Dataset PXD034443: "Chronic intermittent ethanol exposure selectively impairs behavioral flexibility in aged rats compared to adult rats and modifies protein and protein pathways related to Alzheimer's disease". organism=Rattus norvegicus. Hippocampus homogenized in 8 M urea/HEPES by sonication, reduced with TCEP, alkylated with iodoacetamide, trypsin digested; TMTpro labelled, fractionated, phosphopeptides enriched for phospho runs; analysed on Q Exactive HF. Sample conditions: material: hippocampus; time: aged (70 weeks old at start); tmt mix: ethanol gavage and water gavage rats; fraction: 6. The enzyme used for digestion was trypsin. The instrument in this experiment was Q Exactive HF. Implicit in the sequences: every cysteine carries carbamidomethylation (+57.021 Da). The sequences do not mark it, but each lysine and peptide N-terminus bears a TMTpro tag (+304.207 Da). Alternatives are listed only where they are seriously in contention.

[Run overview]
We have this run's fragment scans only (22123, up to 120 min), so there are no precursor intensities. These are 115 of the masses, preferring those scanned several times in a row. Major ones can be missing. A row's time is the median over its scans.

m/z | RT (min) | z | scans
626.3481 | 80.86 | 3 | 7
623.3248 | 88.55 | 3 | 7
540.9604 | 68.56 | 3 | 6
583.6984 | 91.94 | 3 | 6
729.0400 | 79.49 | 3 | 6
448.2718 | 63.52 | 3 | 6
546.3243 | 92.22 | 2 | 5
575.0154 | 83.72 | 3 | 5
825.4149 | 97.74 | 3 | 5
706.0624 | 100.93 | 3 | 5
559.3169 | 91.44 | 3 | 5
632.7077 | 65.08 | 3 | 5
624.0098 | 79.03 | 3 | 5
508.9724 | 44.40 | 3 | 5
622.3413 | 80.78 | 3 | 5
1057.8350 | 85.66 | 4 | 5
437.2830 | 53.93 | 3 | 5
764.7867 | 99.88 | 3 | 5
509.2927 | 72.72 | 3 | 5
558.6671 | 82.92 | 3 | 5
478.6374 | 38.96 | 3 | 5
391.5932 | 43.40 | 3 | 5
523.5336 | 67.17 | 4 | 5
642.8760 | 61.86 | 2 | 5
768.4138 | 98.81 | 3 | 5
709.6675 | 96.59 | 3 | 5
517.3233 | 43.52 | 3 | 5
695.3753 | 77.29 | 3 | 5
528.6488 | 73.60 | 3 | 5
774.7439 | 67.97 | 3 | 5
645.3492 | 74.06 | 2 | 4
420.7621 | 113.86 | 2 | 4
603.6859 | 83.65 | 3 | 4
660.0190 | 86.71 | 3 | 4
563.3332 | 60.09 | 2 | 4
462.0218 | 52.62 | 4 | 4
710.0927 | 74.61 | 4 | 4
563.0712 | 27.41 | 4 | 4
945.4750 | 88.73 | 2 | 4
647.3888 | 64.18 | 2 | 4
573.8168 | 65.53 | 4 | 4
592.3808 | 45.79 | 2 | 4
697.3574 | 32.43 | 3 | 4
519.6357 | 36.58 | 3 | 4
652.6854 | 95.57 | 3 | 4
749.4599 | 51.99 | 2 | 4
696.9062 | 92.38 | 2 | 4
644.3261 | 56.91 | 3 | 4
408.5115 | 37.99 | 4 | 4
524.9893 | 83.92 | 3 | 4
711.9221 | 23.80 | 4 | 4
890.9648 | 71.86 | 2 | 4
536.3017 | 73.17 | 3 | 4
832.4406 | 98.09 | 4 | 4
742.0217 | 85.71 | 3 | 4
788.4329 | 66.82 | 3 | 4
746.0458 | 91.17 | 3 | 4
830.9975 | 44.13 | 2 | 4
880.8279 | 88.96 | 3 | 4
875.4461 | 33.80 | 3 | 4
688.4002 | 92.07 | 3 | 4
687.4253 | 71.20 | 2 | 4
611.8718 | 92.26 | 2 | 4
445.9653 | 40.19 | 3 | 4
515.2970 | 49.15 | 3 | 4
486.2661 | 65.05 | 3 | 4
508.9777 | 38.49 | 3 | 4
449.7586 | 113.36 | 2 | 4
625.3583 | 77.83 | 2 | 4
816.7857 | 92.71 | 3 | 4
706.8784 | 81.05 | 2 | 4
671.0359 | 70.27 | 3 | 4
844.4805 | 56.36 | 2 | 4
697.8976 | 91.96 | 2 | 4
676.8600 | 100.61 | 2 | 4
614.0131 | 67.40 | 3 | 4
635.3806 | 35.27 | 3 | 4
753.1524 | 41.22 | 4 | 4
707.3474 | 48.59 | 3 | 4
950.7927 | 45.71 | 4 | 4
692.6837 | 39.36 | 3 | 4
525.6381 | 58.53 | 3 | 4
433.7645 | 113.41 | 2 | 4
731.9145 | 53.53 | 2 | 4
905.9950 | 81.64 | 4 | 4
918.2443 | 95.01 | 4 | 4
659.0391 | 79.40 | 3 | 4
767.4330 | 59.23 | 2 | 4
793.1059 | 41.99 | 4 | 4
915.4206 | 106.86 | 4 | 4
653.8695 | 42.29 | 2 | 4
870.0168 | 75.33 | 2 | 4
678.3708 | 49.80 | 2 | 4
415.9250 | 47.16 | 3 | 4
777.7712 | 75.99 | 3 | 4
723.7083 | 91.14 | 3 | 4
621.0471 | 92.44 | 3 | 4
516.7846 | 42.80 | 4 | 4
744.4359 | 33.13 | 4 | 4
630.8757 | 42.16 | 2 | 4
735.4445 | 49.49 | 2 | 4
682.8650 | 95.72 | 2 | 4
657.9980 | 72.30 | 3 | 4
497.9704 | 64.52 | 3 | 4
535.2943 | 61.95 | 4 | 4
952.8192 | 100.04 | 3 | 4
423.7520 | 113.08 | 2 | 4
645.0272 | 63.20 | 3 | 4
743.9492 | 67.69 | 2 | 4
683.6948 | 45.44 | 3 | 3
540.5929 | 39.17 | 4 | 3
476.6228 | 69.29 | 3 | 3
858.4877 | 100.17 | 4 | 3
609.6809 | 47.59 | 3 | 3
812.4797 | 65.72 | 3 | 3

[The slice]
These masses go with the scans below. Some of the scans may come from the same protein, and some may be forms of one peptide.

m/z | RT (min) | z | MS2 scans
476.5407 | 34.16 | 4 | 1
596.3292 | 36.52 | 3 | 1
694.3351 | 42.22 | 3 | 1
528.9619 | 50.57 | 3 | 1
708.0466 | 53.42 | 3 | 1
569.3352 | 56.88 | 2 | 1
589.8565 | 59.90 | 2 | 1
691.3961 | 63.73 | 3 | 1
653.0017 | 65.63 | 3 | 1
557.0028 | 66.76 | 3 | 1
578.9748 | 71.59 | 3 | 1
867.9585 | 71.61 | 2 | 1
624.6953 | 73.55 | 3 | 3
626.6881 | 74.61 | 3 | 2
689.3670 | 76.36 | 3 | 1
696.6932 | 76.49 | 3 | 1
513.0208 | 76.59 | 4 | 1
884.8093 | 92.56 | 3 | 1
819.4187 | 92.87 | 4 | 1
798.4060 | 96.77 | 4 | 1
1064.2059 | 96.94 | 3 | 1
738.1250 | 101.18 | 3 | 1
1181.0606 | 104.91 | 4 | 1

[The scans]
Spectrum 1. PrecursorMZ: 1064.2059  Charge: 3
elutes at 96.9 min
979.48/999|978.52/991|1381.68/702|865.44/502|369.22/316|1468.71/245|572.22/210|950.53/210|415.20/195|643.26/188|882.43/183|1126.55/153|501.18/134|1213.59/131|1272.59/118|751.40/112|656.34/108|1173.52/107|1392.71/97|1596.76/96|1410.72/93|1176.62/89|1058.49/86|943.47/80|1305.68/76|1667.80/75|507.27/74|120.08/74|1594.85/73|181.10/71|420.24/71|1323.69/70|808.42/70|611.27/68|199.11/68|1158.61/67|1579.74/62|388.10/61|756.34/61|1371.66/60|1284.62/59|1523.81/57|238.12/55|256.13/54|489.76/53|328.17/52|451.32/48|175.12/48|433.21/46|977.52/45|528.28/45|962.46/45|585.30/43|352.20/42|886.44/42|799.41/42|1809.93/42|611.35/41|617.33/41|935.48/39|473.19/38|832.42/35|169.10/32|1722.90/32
Peak assignments: {"y1 +R": 175.12, "y3 +PP": 369.22, "y5 +SE": 585.30, "y6 +A": 656.34, "y8 +PE": 882.43, "y9 +P": 979.48, "y10 +F": 1126.55, "y11 +S": 1213.59, "y12 +A": 1284.62, "y13 +P": 1381.68, "y14 +S": 1468.71, "y15 +Q": 1596.76, "y16 +A": 1667.80, "b1 +D": 420.24, "b2 +S": 507.27, "b4 +PF": 751.40, "b5 +G": 808.42, "b6 +G": 865.44, "b7 +L": 978.52, "b9 +PT": 1176.62, "b10 +F": 1323.69, "b11 +S": 1410.72, "b12 +L": 1523.81, "b13 +A": 1594.85, "b14 +Q": 1722.90, "b15 +S": 1809.93, "y3-NH3": 352.20, "y8-NH3^2": 433.21, "y9-NH3": 962.46, "y15-NH3": 1579.74, "b9-H2O": 1158.61, "b10-H2O": 1305.68, "b11-H2O": 1392.71, "a7": 950.53, "int. PA": 169.10, "int. PT-H2O": 181.10, "int. PT": 199.11, "int. SPA-H2O": 238.12, "int. SPA": 256.13, "int. PPEASE": 611.27, "int. PTFSLA": 617.33, "F immonium": 120.08}
Top hit: DSPFGGLPTFSLAQSPASFPPEASEPPR [confident, 99%]
From: Rho GTPase activating protein 23 (Arhgap23, F1M2D4)

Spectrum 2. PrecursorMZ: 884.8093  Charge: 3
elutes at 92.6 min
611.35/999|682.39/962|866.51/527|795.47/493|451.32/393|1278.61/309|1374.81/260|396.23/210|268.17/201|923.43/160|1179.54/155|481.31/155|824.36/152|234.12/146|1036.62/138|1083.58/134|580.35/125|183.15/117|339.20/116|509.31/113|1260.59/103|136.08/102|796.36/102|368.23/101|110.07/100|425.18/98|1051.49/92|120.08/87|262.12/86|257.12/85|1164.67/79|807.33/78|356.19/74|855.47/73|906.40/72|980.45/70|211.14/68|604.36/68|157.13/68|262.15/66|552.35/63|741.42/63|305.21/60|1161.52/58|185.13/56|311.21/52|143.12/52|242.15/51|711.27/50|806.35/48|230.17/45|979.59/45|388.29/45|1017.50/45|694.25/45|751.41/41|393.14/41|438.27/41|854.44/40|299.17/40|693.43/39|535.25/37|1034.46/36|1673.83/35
Peak assignments: nothing assigned
Top hit: not identified

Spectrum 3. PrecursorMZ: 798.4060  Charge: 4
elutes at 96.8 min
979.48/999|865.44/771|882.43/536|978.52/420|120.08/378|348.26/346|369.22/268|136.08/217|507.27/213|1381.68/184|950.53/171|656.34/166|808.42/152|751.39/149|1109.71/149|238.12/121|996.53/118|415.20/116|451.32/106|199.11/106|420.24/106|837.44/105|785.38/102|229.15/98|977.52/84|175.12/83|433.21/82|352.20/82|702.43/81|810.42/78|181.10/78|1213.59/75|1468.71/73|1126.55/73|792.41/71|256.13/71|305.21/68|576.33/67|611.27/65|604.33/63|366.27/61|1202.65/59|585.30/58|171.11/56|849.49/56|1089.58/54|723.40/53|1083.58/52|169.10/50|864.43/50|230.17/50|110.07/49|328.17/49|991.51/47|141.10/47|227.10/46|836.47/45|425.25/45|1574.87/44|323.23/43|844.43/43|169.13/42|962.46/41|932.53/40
The same neutral mass as scan 1, in a different charge state and at about the same time. Recurring here: that scan's y5, y6, y8, y9, y10, y11, y13 and y14.
Peak assignments: {"y1 +R": 175.12, "y3 +PP": 369.22, "y5 +SE": 585.30, "y6 +A": 656.34, "y7 +E": 785.38, "y8 +P": 882.43, "y9 +P": 979.48, "y10 +F": 1126.55, "y11 +S": 1213.59, "y13 +PA": 1381.68, "y14 +S": 1468.71, "b1 +D": 420.24, "b2 +S": 507.27, "b3 +P": 604.33, "b4 +F": 751.39, "b5 +G": 808.42, "b6 +G": 865.44, "b7 +L": 978.52, "y3-NH3": 352.20, "y8-NH3^2": 433.21, "y9-NH3": 962.46, "a3": 576.33, "a4": 723.40, "a6": 837.44, "a7": 950.53, "int. PA-CO": 141.10, "int. PA": 169.10, "int. GL": 171.11, "int. PT-H2O": 181.10, "int. PT": 199.11, "int. PE": 227.10, "int. SPA-H2O": 238.12, "int. SPA": 256.13, "int. PPEASE": 611.27, "F immonium": 120.08, "cleaved tag": 305.21}
Top hit: DSPFGGLPTFSLAQSPASFPPEASEPPR [confident, 99%]
From: Rho GTPase activating protein 23 (Arhgap23, F1M2D4)

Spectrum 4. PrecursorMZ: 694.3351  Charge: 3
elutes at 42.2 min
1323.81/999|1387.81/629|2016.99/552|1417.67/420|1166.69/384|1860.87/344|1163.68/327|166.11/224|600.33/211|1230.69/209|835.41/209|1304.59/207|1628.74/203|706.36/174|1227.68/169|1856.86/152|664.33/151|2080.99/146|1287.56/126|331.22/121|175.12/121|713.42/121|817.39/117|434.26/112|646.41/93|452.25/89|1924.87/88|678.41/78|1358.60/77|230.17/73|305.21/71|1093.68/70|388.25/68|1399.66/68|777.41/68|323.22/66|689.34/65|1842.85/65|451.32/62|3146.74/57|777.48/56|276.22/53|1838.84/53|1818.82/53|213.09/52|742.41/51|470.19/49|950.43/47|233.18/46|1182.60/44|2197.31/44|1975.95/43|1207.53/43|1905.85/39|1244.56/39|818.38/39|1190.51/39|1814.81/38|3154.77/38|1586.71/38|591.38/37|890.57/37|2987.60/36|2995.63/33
Peak assignments: {"y1 +R": 175.12, "y2 +R": 331.22, "y2^2": 166.11, "y5 +PYD": 706.36, "y6 +E": 835.41, "y7 +D": 950.43, "y10 +GAE": 1207.53, "y11 +P": 1304.59, "y12 +L": 1417.67, "b1 +M(+15.99)": 452.25, "b3 +PD": 664.33, "b4 +L": 777.41, "y5-NH3": 689.34, "y6-H2O": 817.39, "y6-NH3": 818.38, "y10-NH3": 1190.51, "y11-NH3": 1287.56, "y12-H2O": 1399.66, "b3-CH4SO": 600.33, "b4-CH4SO": 713.42, "b9-CH4SO": 1182.60, "p": 2080.99, "int. PGAED": 470.19, "cleaved tag": 305.21}
Top hit: M(+15.99)PDLPGAEDEPYDRR [confident, 99%]
From: Kynurenine--oxoglutarate transaminase 1 (Kyat1, Q08415)

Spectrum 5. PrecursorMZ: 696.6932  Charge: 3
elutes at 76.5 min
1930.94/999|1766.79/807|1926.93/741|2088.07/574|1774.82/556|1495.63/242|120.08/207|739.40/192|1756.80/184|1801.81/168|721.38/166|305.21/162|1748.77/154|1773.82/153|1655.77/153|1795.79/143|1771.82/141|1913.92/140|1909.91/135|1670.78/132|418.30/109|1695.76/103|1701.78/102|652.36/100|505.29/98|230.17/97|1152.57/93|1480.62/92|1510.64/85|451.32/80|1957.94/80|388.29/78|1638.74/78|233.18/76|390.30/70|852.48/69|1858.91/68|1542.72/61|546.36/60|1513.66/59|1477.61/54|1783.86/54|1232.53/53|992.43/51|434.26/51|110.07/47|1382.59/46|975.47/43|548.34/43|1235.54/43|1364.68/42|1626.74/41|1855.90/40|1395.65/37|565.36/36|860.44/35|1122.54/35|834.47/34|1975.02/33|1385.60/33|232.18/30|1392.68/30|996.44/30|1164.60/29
Peak assignments: {"y1 +K": 451.32, "y2 +N": 565.36, "y7": 1152.57, "y9 +NE": 1395.65, "y10 +F": 1542.72, "y11 +Q": 1670.78, "b1 +I": 418.30, "b2 +Q": 546.36, "b9": 1392.68, "y2-NH3": 548.34, "a1": 390.30, "a9": 1364.68, "p": 2088.07, "F immonium": 120.08, "cleaved tag": 305.21}
Top hit: IQFNESFAEMNK, carrying a sodium ion in place of a proton (+21.982 Da) at an undetermined site [tentative, 40%]
From: Cytochrome c oxidase subunit 4 isoform 1, mitochondrial (Cox4i1, P10888), if the peptide is right

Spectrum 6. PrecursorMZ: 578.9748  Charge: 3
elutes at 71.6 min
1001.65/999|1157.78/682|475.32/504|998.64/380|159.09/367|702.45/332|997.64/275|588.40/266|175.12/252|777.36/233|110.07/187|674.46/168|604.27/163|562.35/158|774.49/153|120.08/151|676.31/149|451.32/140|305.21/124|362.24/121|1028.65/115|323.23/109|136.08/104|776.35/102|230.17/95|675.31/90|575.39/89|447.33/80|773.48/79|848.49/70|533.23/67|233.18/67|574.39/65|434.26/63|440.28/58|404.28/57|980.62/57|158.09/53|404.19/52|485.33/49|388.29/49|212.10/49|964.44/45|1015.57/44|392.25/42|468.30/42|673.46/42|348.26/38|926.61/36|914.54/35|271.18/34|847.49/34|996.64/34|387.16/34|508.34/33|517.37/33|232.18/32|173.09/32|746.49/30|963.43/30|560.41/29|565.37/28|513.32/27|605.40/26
Peak assignments: {"y1 +R": 175.12, "y3 +ND": 404.19, "y4 +E": 533.23, "y5 +A": 604.27, "y6 +A": 675.31, "y7 +T": 776.35, "b1 +G": 362.24, "b2 +L": 475.32, "b3 +I": 588.40, "b4 +N": 702.45, "b5 +A": 773.48, "y1-NH3": 158.09, "y3-NH3": 387.16, "a2": 447.33, "a3": 560.41, "W immonium": 159.09, "cleaved tag": 305.21}
Top hit: GLINAWTAAENDR [confident, 99%]
From: EGF-like repeat and discoidin I-like domain-containing protein 3 (Edil3, A6I4M7)

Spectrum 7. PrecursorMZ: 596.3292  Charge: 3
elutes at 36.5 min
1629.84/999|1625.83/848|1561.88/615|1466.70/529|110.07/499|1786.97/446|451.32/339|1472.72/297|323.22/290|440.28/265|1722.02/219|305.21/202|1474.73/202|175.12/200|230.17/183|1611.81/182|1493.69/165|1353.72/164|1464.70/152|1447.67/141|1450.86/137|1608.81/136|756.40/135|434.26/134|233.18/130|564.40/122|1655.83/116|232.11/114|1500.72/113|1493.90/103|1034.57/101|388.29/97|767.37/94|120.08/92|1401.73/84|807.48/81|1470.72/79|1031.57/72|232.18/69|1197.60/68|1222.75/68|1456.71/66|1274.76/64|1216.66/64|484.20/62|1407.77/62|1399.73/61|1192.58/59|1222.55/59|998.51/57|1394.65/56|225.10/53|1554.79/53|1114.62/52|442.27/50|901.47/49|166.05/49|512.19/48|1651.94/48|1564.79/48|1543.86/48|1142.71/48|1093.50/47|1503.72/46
Peak assignments: nothing assigned
Top hit: unknown

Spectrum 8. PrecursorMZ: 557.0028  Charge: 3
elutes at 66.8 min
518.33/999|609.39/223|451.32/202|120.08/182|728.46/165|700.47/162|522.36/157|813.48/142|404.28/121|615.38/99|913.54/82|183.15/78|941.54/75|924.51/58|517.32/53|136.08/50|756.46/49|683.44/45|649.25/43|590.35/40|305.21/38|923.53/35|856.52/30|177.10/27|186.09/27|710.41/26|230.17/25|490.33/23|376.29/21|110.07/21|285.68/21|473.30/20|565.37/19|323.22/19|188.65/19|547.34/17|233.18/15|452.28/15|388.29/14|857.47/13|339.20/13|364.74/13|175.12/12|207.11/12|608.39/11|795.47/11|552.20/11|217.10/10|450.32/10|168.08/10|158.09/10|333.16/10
Peak assignments: {"y1 +K": 451.32, "y2 +A": 522.36, "y3 +S": 609.39, "y4 +F": 756.46, "y5 +G": 813.48, "y6 +Q": 941.54, "b1 +V": 404.28, "b2 +N": 518.33, "b3 +P": 615.38, "b4 +I": 728.46, "b5 +Q": 856.52, "b6 +G": 913.54, "y5-H2O": 795.47, "y6-H2O": 923.53, "y6-NH3": 924.51, "a1": 376.29, "a2": 490.33, "a4": 700.47, "int. QG-CO": 158.09, "int. QG": 186.09, "int. QGF": 333.16, "int. PIQ": 339.20, "F immonium": 120.08, "cleaved tag": 305.21}
Top hit: VNPIQGFSAK [confident, 99%]
From: Cytochrome c oxidase subunit 4 isoform 1, mitochondrial (Cox4i1, P10888)

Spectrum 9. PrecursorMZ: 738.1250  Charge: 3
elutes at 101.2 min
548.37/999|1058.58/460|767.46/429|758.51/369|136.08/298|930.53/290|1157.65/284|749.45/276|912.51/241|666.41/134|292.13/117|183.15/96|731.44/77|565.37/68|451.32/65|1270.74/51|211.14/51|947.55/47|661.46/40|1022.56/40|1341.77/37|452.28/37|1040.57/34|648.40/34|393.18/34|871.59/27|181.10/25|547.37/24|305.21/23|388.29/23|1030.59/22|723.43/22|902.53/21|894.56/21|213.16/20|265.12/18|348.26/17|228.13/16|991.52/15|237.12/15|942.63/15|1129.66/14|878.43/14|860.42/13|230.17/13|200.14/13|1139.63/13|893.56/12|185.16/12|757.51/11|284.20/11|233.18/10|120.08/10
Peak assignments: {"y1 +K": 451.32, "y2 +P": 548.37, "y3 +I": 661.46, "y4 +P": 758.51, "y5 +L": 871.59, "y6 +A": 942.63, "b1 +F": 452.28, "b2 +L": 565.37, "b3 +T": 666.41, "b4 +T": 767.46, "b5 +Y": 930.53, "b6 +Q": 1058.58, "b7 +V": 1157.65, "b8 +L": 1270.74, "b9 +A": 1341.77, "b3-H2O": 648.40, "b4-H2O": 749.45, "b5-H2O": 912.51, "b6-H2O": 1040.57, "b7-H2O": 1139.63, "a5": 902.53, "a6": 1030.59, "a7": 1129.66, "int. LP-CO": 183.15, "int. VL-CO": 185.16, "int. QV-CO": 200.14, "int. LP": 211.14, "int. VL": 213.16, "int. QV": 228.13, "int. TY-CO": 237.12, "int. TY": 265.12, "int. VLA": 284.20, "int. YQ": 292.13, "int. TYQ": 393.18, "F immonium": 120.08, "Y immonium": 136.08, "cleaved tag": 305.21}
Top hit: FLTTYQVLALPIPK [confident, 99%]
From: WD repeat and SOCS box-containing protein 2 (Wsb2, Q66HE3)

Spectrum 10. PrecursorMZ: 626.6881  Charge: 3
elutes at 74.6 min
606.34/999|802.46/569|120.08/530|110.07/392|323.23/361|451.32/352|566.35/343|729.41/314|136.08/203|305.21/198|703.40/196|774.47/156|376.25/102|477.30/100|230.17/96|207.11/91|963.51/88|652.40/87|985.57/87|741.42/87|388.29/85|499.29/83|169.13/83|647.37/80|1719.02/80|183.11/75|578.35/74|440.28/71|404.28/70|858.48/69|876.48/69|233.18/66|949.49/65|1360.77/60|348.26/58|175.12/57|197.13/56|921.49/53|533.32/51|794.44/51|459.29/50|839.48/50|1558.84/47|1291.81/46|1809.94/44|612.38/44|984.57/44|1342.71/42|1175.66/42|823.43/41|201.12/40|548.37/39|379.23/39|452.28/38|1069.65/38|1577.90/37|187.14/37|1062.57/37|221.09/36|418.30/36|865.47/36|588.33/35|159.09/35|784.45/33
Peak assignments: {"y1 +K": 451.32, "y2 +D": 566.35, "y3 +Y": 729.41, "y4 +F": 876.48, "y5 +S": 963.51, "y7 +VI": 1175.66, "y7^2": 588.33, "b1 +A": 376.25, "b2 +T": 477.30, "b3 +E": 606.34, "b4 +P": 703.40, "b5 +V": 802.46, "b2-H2O": 459.29, "b5-H2O": 784.45, "b7-H2O": 984.57, "a1": 348.26, "a3": 578.35, "a5": 774.47, "int. PV-CO": 169.13, "int. IS-H2O": 183.11, "int. PV": 197.13, "int. IS": 201.12, "F immonium": 120.08, "Y immonium": 136.08, "cleaved tag": 305.21}
Top hit: ATEPVISFYDK [confident, 99%]
From: Adenylate kinase isoenzyme 1 (Ak1, P39069)

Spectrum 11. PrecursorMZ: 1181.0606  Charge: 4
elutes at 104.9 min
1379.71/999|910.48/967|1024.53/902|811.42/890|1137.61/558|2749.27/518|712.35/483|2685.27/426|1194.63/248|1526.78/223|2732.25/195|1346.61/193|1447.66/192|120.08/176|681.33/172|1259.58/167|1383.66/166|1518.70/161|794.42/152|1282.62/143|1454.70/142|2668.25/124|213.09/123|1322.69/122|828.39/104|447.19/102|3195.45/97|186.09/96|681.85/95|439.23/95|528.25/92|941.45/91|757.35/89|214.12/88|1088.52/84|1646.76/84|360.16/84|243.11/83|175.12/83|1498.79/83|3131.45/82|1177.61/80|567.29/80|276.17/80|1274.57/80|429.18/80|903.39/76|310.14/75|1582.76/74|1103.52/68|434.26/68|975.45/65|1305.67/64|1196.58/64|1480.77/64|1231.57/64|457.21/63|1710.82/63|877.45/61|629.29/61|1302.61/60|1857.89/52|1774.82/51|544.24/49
Peak assignments: {"y1 +R": 175.12, "y2 +T": 276.17, "y3 +Y": 439.23, "y4 +Q": 567.29, "y5 +N": 681.33, "y6 +L": 794.42, "y7 +M(+15.99)": 941.45, "y8 +F": 1088.52, "y10 +GN": 1259.58, "y11 +S": 1346.61, "y12 +T": 1447.66, "y13 +A": 1518.70, "y14 +Q": 1646.76, "y15 +Q": 1774.82, "y24": 2749.27, "y28": 3195.45, "b1 +E": 434.26, "b3 +YD": 712.35, "b4 +V": 811.42, "b5 +V": 910.48, "b6 +N": 1024.53, "b7 +L": 1137.61, "b8 +G": 1194.63, "b9 +Q": 1322.69, "b10 +G": 1379.71, "b11 +F": 1526.78, "y7-CH4SO": 877.45, "y11-CH4SO": 1282.62, "y12-CH4SO": 1383.66, "y13-CH4SO": 1454.70, "y14-CH4SO": 1582.76, "y15-CH4SO": 1710.82, "y16-CH4SO": 1857.89, "y24-CH4SO": 2685.27, "y24-NH3": 2732.25, "y28-CH4SO": 3131.45, "b8-NH3": 1177.61, "b9-NH3": 1305.67, "a11": 1498.79, "int. GQ": 186.09, "int. PD": 213.09, "int. VN": 214.12, "int. NQ": 243.11, "int. PPD": 310.14, "int. FPD": 360.16, "int. PDFS": 447.19, "int. PPDF": 457.21, "int. PPDFA": 528.25, "int. PDFSP": 544.24, "int. PPDFAT": 629.29, "F immonium": 120.08}
Top hit: EYDVVNLGQGFPDFSPPDFATQAFQQATSGNFM(+15.99)LNQYTR [confident, 99%]
From: Kynurenine--oxoglutarate transaminase 1 (Kyat1, Q08415)

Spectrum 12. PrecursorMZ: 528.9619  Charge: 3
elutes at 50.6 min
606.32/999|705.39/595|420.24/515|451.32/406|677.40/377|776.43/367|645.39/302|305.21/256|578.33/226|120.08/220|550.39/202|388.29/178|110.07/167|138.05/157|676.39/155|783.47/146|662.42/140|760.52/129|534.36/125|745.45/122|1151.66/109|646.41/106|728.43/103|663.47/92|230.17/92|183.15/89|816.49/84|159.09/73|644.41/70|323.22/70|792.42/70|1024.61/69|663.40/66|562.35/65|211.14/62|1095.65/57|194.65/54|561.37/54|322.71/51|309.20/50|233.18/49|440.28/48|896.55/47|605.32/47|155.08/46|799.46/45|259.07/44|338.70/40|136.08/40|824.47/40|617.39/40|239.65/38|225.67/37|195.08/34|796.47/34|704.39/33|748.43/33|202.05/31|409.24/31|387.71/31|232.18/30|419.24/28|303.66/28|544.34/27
Peak assignments: {"y1 +K": 451.32, "y2 +T(-18.01)": 534.36, "y3 +Q": 662.42, "b1 +D": 420.24, "b2 +W": 606.32, "b3 +V": 705.39, "b4 +A": 776.43, "y3-H2O": 644.41, "y3-NH3": 645.39, "y3-H2O^2": 322.71, "y4-CH4SO": 745.45, "y4-NH3": 792.42, "y5-CH4SO": 816.49, "a2": 578.33, "a3": 677.40, "a4": 748.43, "W immonium": 159.09, "cleaved tag": 305.21}
Top hit: DWVAM(+15.99)QT(-18.01)K [fairly confident, 90%]
From: Cytochrome c oxidase subunit 4 isoform 1, mitochondrial (Cox4i1, P10888)

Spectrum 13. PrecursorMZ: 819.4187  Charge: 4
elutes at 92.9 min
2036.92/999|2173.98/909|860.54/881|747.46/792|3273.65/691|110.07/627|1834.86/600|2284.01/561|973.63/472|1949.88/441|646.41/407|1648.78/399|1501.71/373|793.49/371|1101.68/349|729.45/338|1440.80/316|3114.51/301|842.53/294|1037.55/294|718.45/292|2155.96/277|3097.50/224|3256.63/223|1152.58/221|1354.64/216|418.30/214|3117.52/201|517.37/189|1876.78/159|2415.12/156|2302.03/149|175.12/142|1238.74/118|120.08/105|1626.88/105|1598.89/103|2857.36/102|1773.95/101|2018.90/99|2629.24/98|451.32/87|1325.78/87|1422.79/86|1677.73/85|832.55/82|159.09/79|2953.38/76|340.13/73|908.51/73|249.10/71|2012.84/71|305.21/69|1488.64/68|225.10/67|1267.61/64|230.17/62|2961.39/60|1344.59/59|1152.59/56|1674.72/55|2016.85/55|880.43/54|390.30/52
Peak assignments: {"y1 +R": 175.12, "y4 +KGE": 793.49, "y5 +D": 908.51, "y6 +E": 1037.55, "y7 +D": 1152.58, "y8 +D": 1267.61, "y9 +S": 1354.64, "y10 +F": 1501.71, "y11 +F": 1648.78, "y12 +W": 1834.86, "y13 +D": 1949.88, "y14 +S": 2036.92, "y15 +H": 2173.98, "y16 +Q": 2302.03, "y17 +I": 2415.12, "y19 +TL": 2629.24, "y21 +VE": 2857.36, "b1 +I": 418.30, "b2 +V": 517.37, "b3 +E": 646.41, "b4 +T": 747.46, "b5 +L": 860.54, "b6 +I": 973.63, "b7 +Q": 1101.68, "b8 +H": 1238.74, "b9 +S": 1325.78, "b10 +D": 1440.80, "b11 +W": 1626.88, "b12 +F": 1773.95, "y14-H2O": 2018.90, "y15-H2O": 2155.96, "y16-H2O": 2284.01, "b4-H2O": 729.45, "b5-H2O": 842.53, "b10-H2O": 1422.79, "a1": 390.30, "a5": 832.55, "a11": 1598.89, "int. HS": 225.10, "int. HSD": 340.13, "H immonium": 110.07, "F immonium": 120.08, "W immonium": 159.09, "cleaved tag": 305.21}
Top hit: IVETLIQHSDWFFSDDEDKGER [confident, 99%]
From: Rho GTPase activating protein 23 (Arhgap23, F1M2D4)

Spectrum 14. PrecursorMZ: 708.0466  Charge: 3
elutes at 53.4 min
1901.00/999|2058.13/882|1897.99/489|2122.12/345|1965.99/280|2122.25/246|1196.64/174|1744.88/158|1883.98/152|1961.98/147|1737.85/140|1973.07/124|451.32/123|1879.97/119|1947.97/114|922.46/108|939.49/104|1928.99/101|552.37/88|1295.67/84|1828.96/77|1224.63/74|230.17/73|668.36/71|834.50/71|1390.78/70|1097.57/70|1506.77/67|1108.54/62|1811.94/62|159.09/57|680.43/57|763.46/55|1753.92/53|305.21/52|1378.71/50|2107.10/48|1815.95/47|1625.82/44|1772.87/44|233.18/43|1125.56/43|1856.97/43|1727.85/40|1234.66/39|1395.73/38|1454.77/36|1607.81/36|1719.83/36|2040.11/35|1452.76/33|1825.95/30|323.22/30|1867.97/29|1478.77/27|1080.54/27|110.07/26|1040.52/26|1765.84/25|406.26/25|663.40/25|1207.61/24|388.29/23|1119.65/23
Peak assignments: {"y1 +K": 451.32, "y2 +T": 552.37, "y3 +Q": 680.43, "y9": 1454.77, "b1 +T": 406.26, "b3 +FD": 668.36, "b5 +RD": 939.49, "b6 +W": 1125.56, "b7 +V": 1224.63, "b8 +A": 1295.67, "y3-NH3": 663.40, "y4-CH4SO": 763.46, "y5-CH4SO": 834.50, "y7-CH4SO": 1119.65, "y9-CH4SO": 1390.78, "b5-NH3": 922.46, "b6-NH3": 1108.54, "b7-NH3": 1207.61, "b9-CH4SO": 1378.71, "b10-CH4SO": 1506.77, "b11-CH4SO": 1607.81, "a6": 1097.57, "a7": 1196.64, "p": 2122.12, "W immonium": 159.09, "cleaved tag": 305.21}
Top hit: TFDRDWVAM(+15.99)QTK [fairly confident, 90%]
From: Cytochrome c oxidase subunit 4 isoform 1, mitochondrial (Cox4i1, P10888)

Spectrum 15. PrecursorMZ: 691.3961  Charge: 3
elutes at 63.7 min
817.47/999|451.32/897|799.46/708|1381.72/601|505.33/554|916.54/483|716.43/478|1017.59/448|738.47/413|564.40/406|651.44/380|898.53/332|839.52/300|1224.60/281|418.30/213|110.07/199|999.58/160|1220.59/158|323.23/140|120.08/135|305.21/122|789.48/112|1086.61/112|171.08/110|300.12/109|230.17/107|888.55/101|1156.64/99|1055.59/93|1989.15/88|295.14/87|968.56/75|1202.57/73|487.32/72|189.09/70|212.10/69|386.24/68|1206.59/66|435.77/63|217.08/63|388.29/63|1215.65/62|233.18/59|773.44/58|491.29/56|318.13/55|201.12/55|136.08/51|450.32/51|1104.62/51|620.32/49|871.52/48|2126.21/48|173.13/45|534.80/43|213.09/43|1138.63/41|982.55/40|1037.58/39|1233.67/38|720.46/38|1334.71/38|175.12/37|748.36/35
Peak assignments: {"y1 +K": 451.32, "y2 +L": 564.40, "y3 +S": 651.44, "y4 +S": 738.47, "y5 +T": 839.52, "y6 +E": 968.56, "y7 +S": 1055.59, "y8 +T": 1156.64, "b1 +L": 418.30, "b2 +S": 505.33, "b4 +PN": 716.43, "b5 +T": 817.47, "b6 +V": 916.54, "b7 +T": 1017.59, "b8 +S": 1104.62, "b9 +E": 1233.67, "b10 +T": 1334.71, "y4-H2O": 720.46, "y7-H2O": 1037.58, "y8-H2O": 1138.63, "b2-H2O": 487.32, "b5-H2O": 799.46, "b6-H2O": 898.53, "b7-H2O": 999.58, "b8-H2O": 1086.61, "b9-H2O": 1215.65, "a5": 789.48, "a6": 888.55, "int. TS-H2O": 171.08, "int. TV-CO": 173.13, "int. TS": 189.09, "int. TV": 201.12, "int. PN": 212.10, "int. SE": 217.08, "int. TSE-H2O": 300.12, "int. TSE": 318.13, "cleaved tag": 305.21}
Top hit: LSPNTVTSETSSLK [confident, 99%]
From: Phosphatase and actin regulator 2 (Phactr2, P62025)

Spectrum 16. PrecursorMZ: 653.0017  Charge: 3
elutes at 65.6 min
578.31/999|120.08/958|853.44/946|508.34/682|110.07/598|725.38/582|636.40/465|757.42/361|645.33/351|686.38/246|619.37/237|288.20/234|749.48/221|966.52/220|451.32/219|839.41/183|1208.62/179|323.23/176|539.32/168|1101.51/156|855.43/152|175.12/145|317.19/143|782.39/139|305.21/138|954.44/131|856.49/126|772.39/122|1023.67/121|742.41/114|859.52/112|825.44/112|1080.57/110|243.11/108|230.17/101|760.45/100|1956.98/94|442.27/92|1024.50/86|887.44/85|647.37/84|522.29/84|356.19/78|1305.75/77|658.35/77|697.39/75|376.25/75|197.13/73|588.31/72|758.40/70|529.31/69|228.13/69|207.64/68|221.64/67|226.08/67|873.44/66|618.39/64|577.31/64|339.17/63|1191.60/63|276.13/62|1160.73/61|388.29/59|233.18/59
Peak assignments: {"y1 +R": 175.12, "y3 +AA": 317.19, "y6 +GVD": 588.31, "y7 +G": 645.33, "y8 +H": 782.39, "y9 +G": 839.41, "y10 +D": 954.44, "y11 +F": 1101.51, "b1 +A": 376.25, "b2 +Y": 539.32, "b3 +F": 686.38, "b4 +A": 757.42, "b5 +V": 856.49, "p": 1956.98, "H immonium": 110.07, "F immonium": 120.08, "cleaved tag": 305.21}
Top hit: AYFAVFDGHGGVDAAR [confident, 99%]
From: Protein phosphatase 1F (Ppm1f, Q9WVR7)
Likely also present: GTDFQLNQLQGK (3+), giving y1 451.32, y2 508.34, b3 578.31, y3 636.40, b4 725.38, y4 749.48, b5 853.44, b6 966.52, b7 1080.57, b8 1208.62

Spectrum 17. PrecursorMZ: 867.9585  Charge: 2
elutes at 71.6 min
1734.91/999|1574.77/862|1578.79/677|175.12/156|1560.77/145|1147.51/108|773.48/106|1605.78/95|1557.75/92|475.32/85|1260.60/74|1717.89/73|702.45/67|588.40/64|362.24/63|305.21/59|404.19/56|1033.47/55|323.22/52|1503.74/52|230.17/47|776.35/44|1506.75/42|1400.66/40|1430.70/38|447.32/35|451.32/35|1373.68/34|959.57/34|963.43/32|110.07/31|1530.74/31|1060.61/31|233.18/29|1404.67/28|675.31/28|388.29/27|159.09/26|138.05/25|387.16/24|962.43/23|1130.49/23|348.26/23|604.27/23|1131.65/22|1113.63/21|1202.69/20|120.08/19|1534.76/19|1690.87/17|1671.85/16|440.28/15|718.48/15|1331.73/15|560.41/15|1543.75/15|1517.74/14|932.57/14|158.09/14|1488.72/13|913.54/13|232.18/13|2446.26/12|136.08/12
The same neutral mass as scan 6, in a different charge state and at about the same time. Shared peaks include that scan's b3, b4, b5, y1, y3, y5, y6 and y7.
Peak assignments: {"y1 +R": 175.12, "y3 +ND": 404.19, "y5 +AE": 604.27, "y6 +A": 675.31, "y7 +T": 776.35, "y8 +W": 962.43, "y9 +A": 1033.47, "y10 +N": 1147.51, "y11 +I": 1260.60, "y12 +L": 1373.68, "b1 +G": 362.24, "b2 +L": 475.32, "b3 +I": 588.40, "b4 +N": 702.45, "b5 +A": 773.48, "b6 +W": 959.57, "b7 +T": 1060.61, "b8 +A": 1131.65, "b9 +A": 1202.69, "b10 +E": 1331.73, "y1-NH3": 158.09, "y3-NH3": 387.16, "y10-NH3": 1130.49, "b8-H2O": 1113.63, "a2": 447.32, "a3": 560.41, "p": 1734.91, "W immonium": 159.09, "cleaved tag": 305.21}
Top hit: GLINAWTAAENDR [confident, 99%]
From: EGF-like repeat and discoidin I-like domain-containing protein 3 (Edil3, A6I4M7)

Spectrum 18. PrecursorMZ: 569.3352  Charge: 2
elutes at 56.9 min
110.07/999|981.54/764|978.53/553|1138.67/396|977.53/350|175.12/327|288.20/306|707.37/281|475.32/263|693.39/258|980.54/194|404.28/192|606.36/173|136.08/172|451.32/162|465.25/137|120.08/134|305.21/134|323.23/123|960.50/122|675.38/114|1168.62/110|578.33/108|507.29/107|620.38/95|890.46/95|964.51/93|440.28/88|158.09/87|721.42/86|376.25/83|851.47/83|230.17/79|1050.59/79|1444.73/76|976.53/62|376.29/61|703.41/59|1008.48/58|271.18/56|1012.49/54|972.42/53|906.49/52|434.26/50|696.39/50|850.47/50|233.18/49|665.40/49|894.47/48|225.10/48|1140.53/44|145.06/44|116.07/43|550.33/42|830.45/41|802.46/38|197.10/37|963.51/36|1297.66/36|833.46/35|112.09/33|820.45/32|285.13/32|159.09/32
Peak assignments: {"y1 +R": 175.12, "y2 +L": 288.20, "b1 +A": 376.25, "b2 +M": 507.29, "b3 +L": 620.38, "b4 +T": 721.42, "b5 +E": 850.47, "y1-NH3": 158.09, "y2-NH3": 271.18, "b4-H2O": 703.41, "R-NH3 immonium": 112.09, "cleaved tag": 305.21}
Top hit: AMLTELR [fairly confident, 90%]
From: N-acylneuraminate-9-phosphatase (Nanp, Q5M969)

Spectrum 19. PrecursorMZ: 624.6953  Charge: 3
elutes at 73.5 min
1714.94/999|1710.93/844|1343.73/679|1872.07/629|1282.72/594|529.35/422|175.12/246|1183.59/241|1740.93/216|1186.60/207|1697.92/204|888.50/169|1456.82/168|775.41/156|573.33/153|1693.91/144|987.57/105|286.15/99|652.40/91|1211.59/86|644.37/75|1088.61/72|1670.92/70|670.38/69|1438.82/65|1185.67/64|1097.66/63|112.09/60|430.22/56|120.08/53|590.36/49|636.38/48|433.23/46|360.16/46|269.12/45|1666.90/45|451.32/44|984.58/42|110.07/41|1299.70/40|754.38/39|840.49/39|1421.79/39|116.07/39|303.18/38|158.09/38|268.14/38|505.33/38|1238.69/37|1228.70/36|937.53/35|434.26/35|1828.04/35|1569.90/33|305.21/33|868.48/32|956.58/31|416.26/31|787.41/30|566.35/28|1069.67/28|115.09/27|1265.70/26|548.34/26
Peak assignments: {"y1 +R": 175.12, "y2 +Q": 303.18, "y3 +I": 416.26, "y4 +L": 529.35, "y5 +D": 644.37, "y6 +M": 775.41, "y7 +I": 888.50, "y8 +V": 987.57, "y9 +T": 1088.61, "y10 +P": 1185.67, "y11 +P": 1282.72, "y12 +R": 1438.82, "b1 +E": 434.26, "b2 +R": 590.36, "b6": 984.58, "b7 +I": 1097.66, "b8 +M": 1228.70, "b9 +D": 1343.73, "b10 +L": 1456.82, "b11 +I": 1569.90, "y1-NH3": 158.09, "y2-NH3": 286.15, "y11-NH3": 1265.70, "y12-NH3": 1421.79, "b2-NH3": 573.33, "b3-NH3": 670.38, "b5-NH3": 868.48, "a6": 956.58, "a7": 1069.67, "p": 1872.07, "int. IMD": 360.16, "R-NH3 immonium": 112.09, "cleaved tag": 305.21}
Top hit: ERPPTVIMDLIQR [confident, 99%]
From: Serine/threonine-protein kinase TAO2 (Taok2, Q9JLS3)

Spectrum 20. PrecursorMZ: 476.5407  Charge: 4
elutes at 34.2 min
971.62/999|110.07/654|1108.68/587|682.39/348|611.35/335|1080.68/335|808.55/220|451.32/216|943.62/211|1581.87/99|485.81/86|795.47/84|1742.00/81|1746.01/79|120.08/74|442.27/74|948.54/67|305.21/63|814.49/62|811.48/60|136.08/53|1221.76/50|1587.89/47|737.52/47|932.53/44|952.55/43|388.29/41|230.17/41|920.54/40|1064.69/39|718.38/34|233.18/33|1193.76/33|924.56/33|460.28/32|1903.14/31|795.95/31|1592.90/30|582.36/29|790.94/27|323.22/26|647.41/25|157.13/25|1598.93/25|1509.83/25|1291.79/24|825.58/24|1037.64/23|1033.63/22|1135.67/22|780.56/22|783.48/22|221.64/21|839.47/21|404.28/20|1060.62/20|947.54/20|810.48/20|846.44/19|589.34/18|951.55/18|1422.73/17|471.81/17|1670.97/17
Peak assignments: {"y1 +K": 451.32, "y2 +C": 611.35, "y3 +A": 682.39, "y4 +L": 795.47, "y5 +H": 932.53, "b1 +K": 737.52, "b2 +A": 808.55, "b3 +Y": 971.62, "b4 +H": 1108.68, "b5 +L": 1221.76, "a2": 780.56, "a3": 943.62, "a4": 1080.68, "a5": 1193.76, "p": 1903.14, "H immonium": 110.07, "Y immonium": 136.08, "cleaved tag": 305.21}
Top hit: KAYHLACK [confident, 99%]
From: Protein kinase C and casein kinase substrate in neurons protein 1 (Pacsin1, Q9Z0W5)

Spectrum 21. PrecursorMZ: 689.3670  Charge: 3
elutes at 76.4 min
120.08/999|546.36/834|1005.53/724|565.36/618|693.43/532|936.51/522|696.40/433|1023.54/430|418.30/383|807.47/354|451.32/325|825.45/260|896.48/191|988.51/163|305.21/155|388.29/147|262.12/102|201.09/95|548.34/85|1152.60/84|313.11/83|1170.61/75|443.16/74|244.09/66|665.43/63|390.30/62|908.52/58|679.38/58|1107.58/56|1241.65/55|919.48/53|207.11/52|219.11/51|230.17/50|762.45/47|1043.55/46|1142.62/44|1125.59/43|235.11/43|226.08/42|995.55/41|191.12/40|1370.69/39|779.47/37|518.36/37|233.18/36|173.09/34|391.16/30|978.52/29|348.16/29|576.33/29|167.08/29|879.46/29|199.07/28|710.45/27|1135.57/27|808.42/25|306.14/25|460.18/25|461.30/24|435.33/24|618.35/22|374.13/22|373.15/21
Peak assignments: {"y1 +K": 451.32, "y2 +N": 565.36, "y3 +M": 696.40, "y4 +E": 825.45, "y5 +A": 896.48, "y6 +F": 1043.55, "b1 +I": 418.30, "b2 +Q": 546.36, "b3 +F": 693.43, "b4 +N": 807.47, "b5 +E": 936.51, "b6 +S": 1023.54, "b7 +F": 1170.61, "b8 +A": 1241.65, "b9 +E": 1370.69, "y2-NH3": 548.34, "y3-NH3": 679.38, "y4-NH3": 808.42, "y5-NH3": 879.46, "b5-NH3": 919.48, "b6-H2O": 1005.53, "b7-H2O": 1152.60, "a1": 390.30, "a2": 518.36, "a3": 665.43, "a4": 779.47, "a5": 908.52, "a6": 995.55, "a7": 1142.62, "int. AE-CO": 173.09, "int. FA-CO": 191.12, "int. AE": 201.09, "int. SF-CO": 207.11, "int. FA": 219.11, "int. NE-H2O": 226.08, "int. SF": 235.11, "int. NE": 244.09, "int. FN": 262.12, "int. SFA": 306.14, "int. FAE": 348.16, "int. FNE-H2O": 373.15, "int. FNE": 391.16, "F immonium": 120.08, "cleaved tag": 305.21}
Top hit: IQFNESFAEMNK [confident, 99%]
From: Cytochrome c oxidase subunit 4 isoform 1, mitochondrial (Cox4i1, P10888)

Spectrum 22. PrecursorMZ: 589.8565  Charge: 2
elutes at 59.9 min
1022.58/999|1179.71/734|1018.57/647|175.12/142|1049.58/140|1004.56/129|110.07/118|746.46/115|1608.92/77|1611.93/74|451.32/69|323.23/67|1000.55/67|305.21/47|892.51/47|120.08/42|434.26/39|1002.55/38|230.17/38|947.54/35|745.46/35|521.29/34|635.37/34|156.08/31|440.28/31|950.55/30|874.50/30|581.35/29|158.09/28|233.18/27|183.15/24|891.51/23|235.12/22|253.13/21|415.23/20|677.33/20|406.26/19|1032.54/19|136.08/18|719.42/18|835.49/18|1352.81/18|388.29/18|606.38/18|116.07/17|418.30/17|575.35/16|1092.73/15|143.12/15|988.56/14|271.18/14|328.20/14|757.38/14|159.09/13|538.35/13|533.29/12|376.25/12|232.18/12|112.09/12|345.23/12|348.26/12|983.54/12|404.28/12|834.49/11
Peak assignments: {"y1 +R": 175.12, "y3 +GI": 345.23, "y7": 745.46, "b1 +E": 434.26, "b2 +S": 521.29, "b5 +LLS": 834.49, "b6 +G": 891.51, "y1-NH3": 158.09, "y2-NH3": 271.18, "y3-NH3": 328.20, "y4-NH3": 415.23, "a1": 406.26, "a3": 606.38, "R-NH3 immonium": 112.09, "cleaved tag": 305.21}
Top hit: ESLLSGIR [fairly confident, 90%]
From: Rho guanine nucleotide exchange factor 28 (Arhgef28, P0C6P5)

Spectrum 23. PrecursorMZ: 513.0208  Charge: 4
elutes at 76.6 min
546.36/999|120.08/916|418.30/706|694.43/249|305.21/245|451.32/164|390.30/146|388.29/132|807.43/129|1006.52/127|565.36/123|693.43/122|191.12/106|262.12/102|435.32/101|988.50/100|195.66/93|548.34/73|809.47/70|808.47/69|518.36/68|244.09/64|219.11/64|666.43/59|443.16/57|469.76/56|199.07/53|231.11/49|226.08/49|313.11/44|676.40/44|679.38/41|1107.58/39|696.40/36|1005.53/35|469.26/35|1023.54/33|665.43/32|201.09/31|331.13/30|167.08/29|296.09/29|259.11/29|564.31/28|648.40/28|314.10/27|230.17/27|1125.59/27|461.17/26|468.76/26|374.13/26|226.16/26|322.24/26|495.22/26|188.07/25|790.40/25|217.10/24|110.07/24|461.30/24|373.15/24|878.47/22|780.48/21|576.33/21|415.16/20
Peak assignments: nothing assigned
Top hit: not identified

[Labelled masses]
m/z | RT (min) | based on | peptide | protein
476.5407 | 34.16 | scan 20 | KAYHLACK | Pacsin1
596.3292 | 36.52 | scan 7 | unknown | -
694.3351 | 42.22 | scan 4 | M(+15.99)PDLPGAEDEPYDRR | Kyat1
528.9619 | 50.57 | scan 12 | DWVAM(+15.99)QT(-18.01)K | Cox4i1
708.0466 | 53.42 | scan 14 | TFDRDWVAM(+15.99)QTK | Cox4i1
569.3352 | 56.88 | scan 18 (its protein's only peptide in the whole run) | AMLTELR | Nanp (rests on one peptide)
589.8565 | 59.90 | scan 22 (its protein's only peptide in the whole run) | ESLLSGIR | Arhgef28 (rests on one peptide)
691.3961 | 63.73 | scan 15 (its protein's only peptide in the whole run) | LSPNTVTSETSSLK | Phactr2 (rests on one peptide)
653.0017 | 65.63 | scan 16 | AYFAVFDGHGGVDAAR | Ppm1f
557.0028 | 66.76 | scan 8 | VNPIQGFSAK | Cox4i1
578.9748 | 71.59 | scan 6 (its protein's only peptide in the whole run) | GLINAWTAAENDR | Edil3 (rests on one peptide)
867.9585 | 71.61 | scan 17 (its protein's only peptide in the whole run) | GLINAWTAAENDR | Edil3 (rests on one peptide)
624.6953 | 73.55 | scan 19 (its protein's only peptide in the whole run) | ERPPTVIMDLIQR | Taok2 (rests on one peptide)
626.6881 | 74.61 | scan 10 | ATEPVISFYDK | Ak1
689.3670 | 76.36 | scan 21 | IQFNESFAEMNK | Cox4i1
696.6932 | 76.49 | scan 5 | IQFNESFAEMNK with a sodium ion in place of a proton (+21.982 Da) (unlocalised) (only a guess) | Cox4i1, if the peptide is right
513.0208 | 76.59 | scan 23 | unknown | -
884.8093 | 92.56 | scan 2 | unknown | -
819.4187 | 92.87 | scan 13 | IVETLIQHSDWFFSDDEDKGER | Arhgap23
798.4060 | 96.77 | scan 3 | DSPFGGLPTFSLAQSPASFPPEASEPPR | Arhgap23
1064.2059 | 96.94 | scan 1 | DSPFGGLPTFSLAQSPASFPPEASEPPR | Arhgap23
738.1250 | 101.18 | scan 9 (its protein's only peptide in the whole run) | FLTTYQVLALPIPK | Wsb2 (rests on one peptide)
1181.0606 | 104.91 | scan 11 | EYDVVNLGQGFPDFSPPDFATQAFQQATSGNFM(+15.99)LNQYTR | Kyat1

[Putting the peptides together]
- Scans 1, 3 and 13: 2 peptides of Rho GTPase activating protein 23 (Arhgap23, F1M2D4). These scans cover residues 469-496 and 1112-1133 of its 1505 residues.
- Scans 4 and 11: 2 peptides of Kynurenine--oxoglutarate transaminase 1 (Kyat1, Q08415). These scans cover residues 27-65 and 351-365 of its 423 residues.
- Scans 8, 12, 14 and 21: 4 peptides of Cytochrome c oxidase subunit 4 isoform 1, mitochondrial (Cox4i1, P10888). These scans cover residues 84-95, 132-143 and 150-159 of its 169 residues. Scan 5 may belong here too.